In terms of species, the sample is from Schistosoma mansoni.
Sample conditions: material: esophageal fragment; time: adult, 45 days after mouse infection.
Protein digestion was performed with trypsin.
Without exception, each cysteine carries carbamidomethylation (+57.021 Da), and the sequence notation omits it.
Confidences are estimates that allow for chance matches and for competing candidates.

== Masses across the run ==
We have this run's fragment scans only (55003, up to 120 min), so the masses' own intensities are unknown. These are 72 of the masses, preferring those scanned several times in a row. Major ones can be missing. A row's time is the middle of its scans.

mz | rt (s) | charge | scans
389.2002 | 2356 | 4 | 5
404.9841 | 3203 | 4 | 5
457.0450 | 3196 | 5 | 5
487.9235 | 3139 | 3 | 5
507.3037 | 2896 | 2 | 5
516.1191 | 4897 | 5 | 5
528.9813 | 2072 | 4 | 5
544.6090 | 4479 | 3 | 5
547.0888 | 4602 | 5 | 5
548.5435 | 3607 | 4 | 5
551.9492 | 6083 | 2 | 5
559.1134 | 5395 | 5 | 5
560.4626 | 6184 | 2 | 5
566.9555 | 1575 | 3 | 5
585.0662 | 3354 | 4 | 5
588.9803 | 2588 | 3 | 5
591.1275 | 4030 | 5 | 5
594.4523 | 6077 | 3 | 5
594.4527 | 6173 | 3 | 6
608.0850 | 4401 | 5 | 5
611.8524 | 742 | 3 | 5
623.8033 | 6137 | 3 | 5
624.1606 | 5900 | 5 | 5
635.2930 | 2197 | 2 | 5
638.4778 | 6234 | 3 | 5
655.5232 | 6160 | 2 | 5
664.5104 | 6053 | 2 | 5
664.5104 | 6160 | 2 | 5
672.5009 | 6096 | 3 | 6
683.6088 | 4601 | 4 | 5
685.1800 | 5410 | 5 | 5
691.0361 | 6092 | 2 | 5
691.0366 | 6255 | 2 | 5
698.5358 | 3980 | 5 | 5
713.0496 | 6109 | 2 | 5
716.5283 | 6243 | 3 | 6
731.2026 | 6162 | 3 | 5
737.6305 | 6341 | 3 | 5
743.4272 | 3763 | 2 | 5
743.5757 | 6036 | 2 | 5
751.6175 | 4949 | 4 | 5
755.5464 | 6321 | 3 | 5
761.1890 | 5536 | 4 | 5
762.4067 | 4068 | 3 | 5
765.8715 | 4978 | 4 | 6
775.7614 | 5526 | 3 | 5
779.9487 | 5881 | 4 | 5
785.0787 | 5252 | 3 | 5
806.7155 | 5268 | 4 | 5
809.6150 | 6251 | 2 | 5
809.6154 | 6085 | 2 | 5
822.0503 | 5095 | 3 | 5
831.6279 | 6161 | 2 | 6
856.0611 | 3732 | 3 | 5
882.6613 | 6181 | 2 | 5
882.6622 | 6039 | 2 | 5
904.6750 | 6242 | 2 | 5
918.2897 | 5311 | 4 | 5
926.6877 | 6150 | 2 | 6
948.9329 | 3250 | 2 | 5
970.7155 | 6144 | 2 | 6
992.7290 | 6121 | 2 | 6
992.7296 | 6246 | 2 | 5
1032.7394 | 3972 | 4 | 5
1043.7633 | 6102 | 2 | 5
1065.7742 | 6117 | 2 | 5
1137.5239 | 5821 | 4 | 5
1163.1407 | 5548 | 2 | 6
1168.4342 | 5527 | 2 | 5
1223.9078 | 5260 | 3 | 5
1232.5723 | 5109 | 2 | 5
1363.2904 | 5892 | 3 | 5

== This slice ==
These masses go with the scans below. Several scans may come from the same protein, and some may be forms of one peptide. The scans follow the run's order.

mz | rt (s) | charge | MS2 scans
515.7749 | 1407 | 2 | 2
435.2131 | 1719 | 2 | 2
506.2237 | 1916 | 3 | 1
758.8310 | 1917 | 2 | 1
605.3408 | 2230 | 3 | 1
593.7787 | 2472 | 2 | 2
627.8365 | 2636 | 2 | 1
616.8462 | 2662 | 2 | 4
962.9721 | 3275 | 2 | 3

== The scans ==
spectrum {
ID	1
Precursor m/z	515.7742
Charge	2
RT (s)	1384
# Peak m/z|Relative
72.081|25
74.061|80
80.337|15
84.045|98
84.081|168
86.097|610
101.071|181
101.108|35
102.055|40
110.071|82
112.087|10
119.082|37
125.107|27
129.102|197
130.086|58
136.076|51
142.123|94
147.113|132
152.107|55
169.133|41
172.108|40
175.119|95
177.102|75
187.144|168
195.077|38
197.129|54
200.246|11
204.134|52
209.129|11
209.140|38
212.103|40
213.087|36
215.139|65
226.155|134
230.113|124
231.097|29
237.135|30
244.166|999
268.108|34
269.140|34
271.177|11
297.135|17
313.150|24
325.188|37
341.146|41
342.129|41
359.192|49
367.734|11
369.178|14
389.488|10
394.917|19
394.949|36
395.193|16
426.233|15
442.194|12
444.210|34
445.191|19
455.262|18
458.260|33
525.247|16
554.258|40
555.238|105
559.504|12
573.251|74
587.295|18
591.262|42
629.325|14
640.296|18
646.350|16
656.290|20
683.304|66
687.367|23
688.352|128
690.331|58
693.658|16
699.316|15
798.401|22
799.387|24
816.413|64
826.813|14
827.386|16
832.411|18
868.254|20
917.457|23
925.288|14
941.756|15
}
Fragment ions: 244.166 = y2, 86.097 = imm. L/I, 129.102 = y1-18, 101.071 = imm. Q, 187.144 = a2, 84.081 = imm. K-17, 226.155 = y2-18, 147.113 = y1, 688.352 = y6, 230.113 = TQ internal, 84.045 = imm. Q-17, 74.061 = imm. T, 215.139 = b2, 816.413 = y7, 130.086 = y1-17, 197.129 = b2-18, 359.192 = y3, 212.103 = TQ-18 internal, 325.188 = b3-18, 213.087 = DP internal, 101.108 = imm. K, 458.260 = y4, 231.097 = TQ(deam) internal, 72.081 = imm. V, 799.387 = y7-17, 917.457 = y8, 798.401 = y7-18, 445.191 = TQ(deam)VD internal, 426.233 = b4-18
Proposed peptides:
* LTQTQ(deam)VDPK [99%]
Source protein: 14 kDa fatty acid-binding protein (P29498)

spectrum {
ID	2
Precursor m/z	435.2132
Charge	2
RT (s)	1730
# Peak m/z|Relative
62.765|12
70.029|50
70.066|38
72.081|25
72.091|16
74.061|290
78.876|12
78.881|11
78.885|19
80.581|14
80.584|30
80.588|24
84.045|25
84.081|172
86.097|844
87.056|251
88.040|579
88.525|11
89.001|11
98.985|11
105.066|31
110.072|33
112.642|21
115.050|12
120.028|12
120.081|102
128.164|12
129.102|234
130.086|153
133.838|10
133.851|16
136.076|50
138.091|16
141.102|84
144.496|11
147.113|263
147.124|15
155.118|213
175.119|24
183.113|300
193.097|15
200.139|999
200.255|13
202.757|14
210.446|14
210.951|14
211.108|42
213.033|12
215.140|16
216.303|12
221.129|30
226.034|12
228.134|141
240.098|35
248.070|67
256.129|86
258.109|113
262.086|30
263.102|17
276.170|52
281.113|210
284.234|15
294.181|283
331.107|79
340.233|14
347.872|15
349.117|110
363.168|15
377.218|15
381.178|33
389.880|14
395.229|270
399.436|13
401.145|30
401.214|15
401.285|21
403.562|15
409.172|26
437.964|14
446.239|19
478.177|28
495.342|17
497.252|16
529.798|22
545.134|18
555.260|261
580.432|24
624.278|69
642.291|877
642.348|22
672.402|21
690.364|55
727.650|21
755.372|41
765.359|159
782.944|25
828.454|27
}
Fragment ions: 200.139 = a2, 642.291 = y5, 86.097 = imm. L/I, 74.061 = imm. T, 294.181 = y2, 395.229 = y3, 147.113 = y1, 555.260 = y4, 87.056 = a1, 129.102 = y1-18, 84.081 = imm. K-17, 130.086 = y1-17, 228.134 = b2, 349.117 = SCT internal, 120.081 = imm. F, 331.107 = SCT-18 internal, 624.278 = y5-18, 248.070 = SC internal, 276.170 = y2-18, 211.108 = b2-17, 755.372 = y6, 262.086 = CT internal, 377.218 = y3-18
Proposed peptides:
* NLSCTFK [99%]
Source protein: 14 kDa fatty acid-binding protein (P29498)

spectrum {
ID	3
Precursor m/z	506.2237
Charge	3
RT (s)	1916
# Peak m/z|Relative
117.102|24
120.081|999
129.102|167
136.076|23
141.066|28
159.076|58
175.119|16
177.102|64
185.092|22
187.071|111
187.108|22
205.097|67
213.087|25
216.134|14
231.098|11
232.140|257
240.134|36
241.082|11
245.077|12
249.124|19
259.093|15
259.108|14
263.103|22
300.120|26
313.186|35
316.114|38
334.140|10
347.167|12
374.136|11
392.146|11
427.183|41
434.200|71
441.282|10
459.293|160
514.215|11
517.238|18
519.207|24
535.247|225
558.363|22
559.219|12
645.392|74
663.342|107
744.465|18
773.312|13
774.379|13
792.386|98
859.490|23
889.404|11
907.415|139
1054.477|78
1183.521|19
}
Fragment ions: 120.081 = imm. F, 232.140 = y2, 535.247 = y5, 907.415 = y8, 187.071 = GE internal, 663.342 = y6, 792.386 = y7, 1054.477 = y9, 434.200 = y4, 205.097 = b2, 177.102 = a2, 159.076 = GE-28 internal, 316.114 = GEE internal, 263.103 = FD internal, 1183.521 = y10, 517.238 = y5-18, 175.119 = y1, 259.093 = EE internal, 774.379 = y7-18, 245.077 = DE internal, 347.167 = y3, 241.082 = EE-18 internal, 392.146 = EFD internal, 231.098 = EE-28 internal, 374.136 = EFD-18 internal, 889.404 = y8-18, 334.140 = b3
Proposed peptides:
* FGEEFDEKTSDGR [99%]
Source protein: 14 kDa fatty acid-binding protein (P29498)

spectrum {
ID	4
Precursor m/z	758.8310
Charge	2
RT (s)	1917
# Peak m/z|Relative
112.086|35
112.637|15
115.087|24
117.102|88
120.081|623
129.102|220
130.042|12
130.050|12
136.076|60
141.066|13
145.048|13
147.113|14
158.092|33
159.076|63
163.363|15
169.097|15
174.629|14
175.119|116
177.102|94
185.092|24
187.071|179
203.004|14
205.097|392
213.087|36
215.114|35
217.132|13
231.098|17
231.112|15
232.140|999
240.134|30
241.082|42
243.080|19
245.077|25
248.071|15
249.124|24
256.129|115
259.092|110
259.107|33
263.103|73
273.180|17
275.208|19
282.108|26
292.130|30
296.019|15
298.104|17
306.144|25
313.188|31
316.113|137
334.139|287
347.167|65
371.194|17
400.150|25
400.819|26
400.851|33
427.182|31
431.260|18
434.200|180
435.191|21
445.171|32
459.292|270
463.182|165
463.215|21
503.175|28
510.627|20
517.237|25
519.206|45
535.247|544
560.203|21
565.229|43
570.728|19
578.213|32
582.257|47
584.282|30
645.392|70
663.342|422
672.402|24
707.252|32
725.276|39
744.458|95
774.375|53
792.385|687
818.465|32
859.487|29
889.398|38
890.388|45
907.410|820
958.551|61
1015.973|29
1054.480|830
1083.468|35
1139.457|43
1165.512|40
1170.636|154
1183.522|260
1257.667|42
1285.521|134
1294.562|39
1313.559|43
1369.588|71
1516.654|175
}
Same neutral mass as scan 3, in a different charge state and at about the same time. The peaks in common include scan 3's y3, y4, y5, y6, y7, y8, y9 and y10.
Fragment ions: 232.140 = y2, 1054.480 = y9, 907.410 = y8, 792.385 = y7, 120.081 = imm. F, 535.247 = y5, 663.342 = y6, 205.097 = b2, 334.139 = b3, 1183.522 = y10, 434.200 = y4, 187.071 = GE internal, 1516.654 = prec, 463.182 = b4, 316.113 = GEE internal, 1285.521 = b11, 175.119 = y1, 259.092 = EE internal, 177.102 = a2, 263.103 = FD internal, 1369.588 = y12, 347.167 = y3, 159.076 = GE-28 internal, 774.375 = y7-18, 890.388 = y8-17, 241.082 = EE-18 internal, 1165.512 = y10-18, 1294.562 = y11-18, 725.276 = b6, 889.398 = y8-18, 112.086 = imm. R-17, 1083.468 = b9, 215.114 = y2-17, 158.092 = y1-17, 445.171 = b4-18, 517.237 = y5-18, 306.144 = a3, 245.077 = DE internal, 435.191 = a4, 298.104 = GEE-18 internal, 231.098 = EE-28 internal
Proposed peptides:
* FGEEFDEKTSDGR [99%]
Source protein: 14 kDa fatty acid-binding protein (P29498)
Likely interfering peptide: VCSPDVDVSVPSKK, charge 2, m/z 758.89; its peaks: 147.113 = y1, 275.208 = y2, 459.292 = y4, 645.392 = y6, 744.458 = y7, 859.487 = y8, 958.551 = y9, 1170.636 = y11, 1257.667 = y12

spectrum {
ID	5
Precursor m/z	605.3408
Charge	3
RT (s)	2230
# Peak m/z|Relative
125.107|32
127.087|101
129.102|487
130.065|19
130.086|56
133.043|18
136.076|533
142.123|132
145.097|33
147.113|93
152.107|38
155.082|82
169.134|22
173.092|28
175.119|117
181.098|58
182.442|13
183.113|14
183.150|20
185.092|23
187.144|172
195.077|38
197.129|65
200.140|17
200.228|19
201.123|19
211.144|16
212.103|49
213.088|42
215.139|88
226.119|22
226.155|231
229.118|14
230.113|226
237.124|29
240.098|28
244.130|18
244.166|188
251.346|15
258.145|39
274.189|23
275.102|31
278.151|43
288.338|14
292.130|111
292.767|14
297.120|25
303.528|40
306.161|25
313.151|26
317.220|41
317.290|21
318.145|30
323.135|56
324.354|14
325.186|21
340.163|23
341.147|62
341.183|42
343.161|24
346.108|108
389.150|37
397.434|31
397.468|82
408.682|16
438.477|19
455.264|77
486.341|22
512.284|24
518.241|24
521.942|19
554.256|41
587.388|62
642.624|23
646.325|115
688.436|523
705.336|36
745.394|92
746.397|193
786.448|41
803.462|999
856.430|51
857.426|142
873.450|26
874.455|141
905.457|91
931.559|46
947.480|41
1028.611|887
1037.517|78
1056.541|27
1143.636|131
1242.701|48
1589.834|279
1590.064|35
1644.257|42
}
Fragment ions: 803.462 = y7, 1028.611 = y9, 688.436 = y6, 187.144 = a2, 1143.636 = y10, 175.119 = y1, 215.139 = b2, 197.129 = b2-18, 587.388 = y5, 1242.701 = y11, 931.559 = y8, 341.183 = DPK internal, 343.161 = QVD internal, 274.189 = y2, 486.341 = y4, 325.186 = b3-18
Proposed peptides:
* LTQTQVDPKN(deam)TTVIVR [99%]
Source protein: 14 kDa fatty acid-binding protein (P29498)

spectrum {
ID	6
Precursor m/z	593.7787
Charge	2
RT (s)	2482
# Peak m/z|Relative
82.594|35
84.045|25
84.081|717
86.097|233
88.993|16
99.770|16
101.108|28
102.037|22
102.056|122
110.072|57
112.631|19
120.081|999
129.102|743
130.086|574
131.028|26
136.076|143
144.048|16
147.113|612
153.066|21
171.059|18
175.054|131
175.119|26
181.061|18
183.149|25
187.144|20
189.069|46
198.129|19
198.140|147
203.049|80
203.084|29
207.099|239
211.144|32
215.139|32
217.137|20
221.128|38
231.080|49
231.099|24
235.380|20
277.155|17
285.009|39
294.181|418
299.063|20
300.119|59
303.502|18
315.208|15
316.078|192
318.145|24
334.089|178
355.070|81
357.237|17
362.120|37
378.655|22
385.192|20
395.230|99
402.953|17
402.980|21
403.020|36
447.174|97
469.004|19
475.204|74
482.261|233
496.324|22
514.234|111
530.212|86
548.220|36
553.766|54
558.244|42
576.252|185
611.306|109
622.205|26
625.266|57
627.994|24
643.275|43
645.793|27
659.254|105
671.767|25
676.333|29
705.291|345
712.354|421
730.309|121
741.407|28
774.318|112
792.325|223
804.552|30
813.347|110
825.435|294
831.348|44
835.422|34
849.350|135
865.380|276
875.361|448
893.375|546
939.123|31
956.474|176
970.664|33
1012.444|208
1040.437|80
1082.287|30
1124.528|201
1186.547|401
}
Fragment ions: 120.081 = imm. F, 129.102 = y1-18, 84.081 = imm. K-17, 147.113 = y1, 130.086 = y1-17, 893.375 = b8, 875.361 = b8-18, 712.354 = y6, 294.181 = y2, 1186.547 = prec, 705.291 = b6, 825.435 = y7, 865.380 = a8, 86.097 = imm. L/I, 482.261 = y4, 792.325 = b7, 1012.444 = a9, 576.252 = b5, 956.474 = y8, 102.056 = imm. E, 774.318 = b7-18, 611.306 = y5, 395.230 = y3, 1040.437 = b9, 475.204 = b4, 231.080 = b2, 558.244 = b5-18, 362.120 = b3, 215.139 = LT internal, 203.084 = a2, 101.108 = imm. K, 84.045 = imm. E-18, 231.099 = TE internal, 187.144 = LT-28 internal, 277.155 = y2-17
Proposed peptides:
* M(ox)T(-h2o)MLTESTFK [90%]
Source protein: 14 kDa fatty acid-binding protein (P29498)

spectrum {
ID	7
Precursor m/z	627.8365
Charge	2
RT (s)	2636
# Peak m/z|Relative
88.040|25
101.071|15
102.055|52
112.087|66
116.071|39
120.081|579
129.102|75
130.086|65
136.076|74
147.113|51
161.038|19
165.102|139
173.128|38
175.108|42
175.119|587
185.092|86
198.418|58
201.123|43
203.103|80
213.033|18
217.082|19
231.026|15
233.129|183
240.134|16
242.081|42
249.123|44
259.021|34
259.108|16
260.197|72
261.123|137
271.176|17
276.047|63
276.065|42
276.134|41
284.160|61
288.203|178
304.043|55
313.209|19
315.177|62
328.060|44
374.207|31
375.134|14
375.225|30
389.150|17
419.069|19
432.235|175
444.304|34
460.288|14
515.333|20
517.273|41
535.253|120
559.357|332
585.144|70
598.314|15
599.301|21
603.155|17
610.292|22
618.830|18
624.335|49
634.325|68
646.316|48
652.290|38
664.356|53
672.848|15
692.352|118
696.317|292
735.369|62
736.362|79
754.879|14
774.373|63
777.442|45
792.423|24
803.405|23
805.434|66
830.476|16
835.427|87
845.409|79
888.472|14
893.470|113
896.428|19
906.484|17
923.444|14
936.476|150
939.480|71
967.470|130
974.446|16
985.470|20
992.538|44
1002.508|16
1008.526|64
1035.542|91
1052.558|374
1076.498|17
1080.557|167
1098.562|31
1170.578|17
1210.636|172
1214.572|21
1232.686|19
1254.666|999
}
Fragment ions: 1254.666 = prec, 175.119 = y1, 1052.558 = a11, 559.357 = y5, 696.317 = b7, 288.203 = y2, 1080.557 = b11, 936.476 = y9-17, 967.470 = b10, 1035.542 = y10-17, 835.427 = y8-17, 185.092 = b2-18, 203.103 = b2, 736.362 = y7-17, 939.480 = a10, 112.087 = imm. R-17, 735.369 = y7-18, 284.160 = b3-18, 175.108 = a2, 896.428 = b9, 618.830 = prec-18^2, 271.176 = y2-17, 460.288 = y4
Proposed peptides:
* TTVTVGDVTAIR and a sodium ion in place of a proton (+21.982 Da), position not fixed by the fragments [90%]
Source protein: 14 kDa fatty acid-binding protein (P29498)

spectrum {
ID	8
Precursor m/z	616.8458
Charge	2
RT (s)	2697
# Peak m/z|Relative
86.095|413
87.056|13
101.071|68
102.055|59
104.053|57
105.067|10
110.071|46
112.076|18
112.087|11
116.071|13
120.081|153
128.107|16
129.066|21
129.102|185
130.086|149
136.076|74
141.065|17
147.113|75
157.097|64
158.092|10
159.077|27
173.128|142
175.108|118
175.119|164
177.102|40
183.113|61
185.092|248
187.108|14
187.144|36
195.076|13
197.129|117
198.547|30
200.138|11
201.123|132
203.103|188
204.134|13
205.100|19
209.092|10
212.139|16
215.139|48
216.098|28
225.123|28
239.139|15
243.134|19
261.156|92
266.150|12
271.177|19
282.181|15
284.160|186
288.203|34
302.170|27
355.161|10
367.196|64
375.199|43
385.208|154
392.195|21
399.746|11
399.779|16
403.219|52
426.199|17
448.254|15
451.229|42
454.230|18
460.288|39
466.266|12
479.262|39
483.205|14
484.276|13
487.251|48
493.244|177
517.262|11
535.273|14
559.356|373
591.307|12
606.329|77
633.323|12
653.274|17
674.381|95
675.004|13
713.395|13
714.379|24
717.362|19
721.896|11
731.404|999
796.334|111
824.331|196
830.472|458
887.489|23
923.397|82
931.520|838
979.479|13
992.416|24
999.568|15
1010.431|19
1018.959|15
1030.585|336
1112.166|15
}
Compared with scan 7, the neutral mass is about 21.98 Da lighter. Shared peaks include scan 7's b2, y1, y2, y4 and y5.
Fragment ions: 731.404 = y7, 931.520 = y9, 830.472 = y8, 86.095 = imm. L/I, 559.356 = y5, 1030.585 = y10, 185.092 = b2-18, 203.103 = b2, 284.160 = b3-18, 129.102 = VG-28 internal, 175.119 = y1, 385.208 = b4-18, 173.128 = TV-28 internal, 201.123 = TV internal, 175.108 = a2, 674.381 = y6, 157.097 = VG internal, 183.113 = TV-18 internal, 403.219 = b4, 460.288 = y4, 288.203 = y2, 302.170 = b3, 714.379 = y7-17, 271.177 = y2-17, 713.395 = y7-18, 484.276 = b5-18, 466.266 = y9^2, 112.087 = imm. R-17, 158.092 = y1-17
Proposed peptides:
* TTVTVGDVTAIR [99%]
Source protein: 14 kDa fatty acid-binding protein (P29498)

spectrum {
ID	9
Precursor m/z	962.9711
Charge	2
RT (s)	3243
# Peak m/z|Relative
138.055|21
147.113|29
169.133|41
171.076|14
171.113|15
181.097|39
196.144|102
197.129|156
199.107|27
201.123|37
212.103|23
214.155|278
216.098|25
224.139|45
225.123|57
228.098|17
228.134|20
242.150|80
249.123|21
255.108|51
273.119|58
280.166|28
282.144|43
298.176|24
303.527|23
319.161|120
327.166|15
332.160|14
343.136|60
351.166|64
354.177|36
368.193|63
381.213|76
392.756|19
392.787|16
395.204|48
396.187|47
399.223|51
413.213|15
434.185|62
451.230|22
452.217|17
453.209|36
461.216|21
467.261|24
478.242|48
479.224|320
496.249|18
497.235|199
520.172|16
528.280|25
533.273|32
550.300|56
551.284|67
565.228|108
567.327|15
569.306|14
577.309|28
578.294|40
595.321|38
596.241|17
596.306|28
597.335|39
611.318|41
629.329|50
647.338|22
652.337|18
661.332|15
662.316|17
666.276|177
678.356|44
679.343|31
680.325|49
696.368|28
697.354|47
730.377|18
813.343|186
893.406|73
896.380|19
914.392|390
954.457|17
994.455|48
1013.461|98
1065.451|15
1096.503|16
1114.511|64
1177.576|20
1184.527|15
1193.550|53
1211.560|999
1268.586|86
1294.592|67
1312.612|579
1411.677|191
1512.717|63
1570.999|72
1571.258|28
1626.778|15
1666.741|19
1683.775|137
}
Fragment ions: 1211.560 = y11, 1312.612 = y12, 914.392 = y8, 214.155 = a2, 497.235 = b5-17, 1411.677 = y13, 813.343 = y7, 666.276 = y6, 1683.775 = y16, 319.161 = y3, 565.228 = y5, 1013.461 = y9, 242.150 = b2, 1294.592 = y12-18, 1114.511 = y10, 1512.717 = y14, 434.185 = y4, 273.119 = GNT internal, 225.123 = b2-17, 1193.550 = y11-18, 399.223 = TVTP internal, 255.108 = GNT-18 internal, 395.204 = b4-18, 697.354 = b7-17, 396.187 = b4-17, 224.139 = b2-18, 282.144 = b3-17, 181.097 = TP-18 internal, 595.321 = b6-18, 201.123 = TV internal, 147.113 = y1, 696.368 = b7-18, 280.166 = VTP-18 internal, 596.306 = b6-17, 199.107 = TP internal, 216.098 = NT internal, 298.176 = VTP internal, 647.338 = PTVTFT internal, 249.123 = TF internal, 896.380 = y8-18, 496.249 = b5-18, 954.457 = prec-17^2, 1096.503 = y10-18, 413.213 = b4, 171.113 = IG internal, 1626.778 = y15
Proposed peptides:
* QIGNTVTPTVTFTMDGDK [99%]
Source protein: 14 kDa fatty acid-binding protein (P29498)

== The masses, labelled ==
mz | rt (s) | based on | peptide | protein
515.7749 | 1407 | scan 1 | LTQTQ(deam)VDPK | 14 kDa fatty acid-binding protein (P29498)
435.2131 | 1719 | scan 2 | NLSCTFK | 14 kDa fatty acid-binding protein (P29498)
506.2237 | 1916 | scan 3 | FGEEFDEKTSDGR | 14 kDa fatty acid-binding protein (P29498)
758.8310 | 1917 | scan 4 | FGEEFDEKTSDGR | 14 kDa fatty acid-binding protein (P29498)
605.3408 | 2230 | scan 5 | LTQTQVDPKN(deam)TTVIVR | 14 kDa fatty acid-binding protein (P29498)
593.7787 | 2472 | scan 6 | M(ox)T(-h2o)MLTESTFK | 14 kDa fatty acid-binding protein (P29498)
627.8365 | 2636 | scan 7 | TTVTVGDVTAIR with a sodium ion in place of a proton (+21.982 Da); the site is not settled | 14 kDa fatty acid-binding protein (P29498)
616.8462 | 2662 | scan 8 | TTVTVGDVTAIR | 14 kDa fatty acid-binding protein (P29498)
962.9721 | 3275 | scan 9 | QIGNTVTPTVTFTMDGDK | 14 kDa fatty acid-binding protein (P29498)

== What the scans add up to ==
- Scans 1, 2, 3, 4, 5, 6, 7, 8 and 9: 7 peptides of 14 kDa fatty acid-binding protein (P29498). These scans cover residues 31-78, 92-107 and 116-127 of its 133 residues.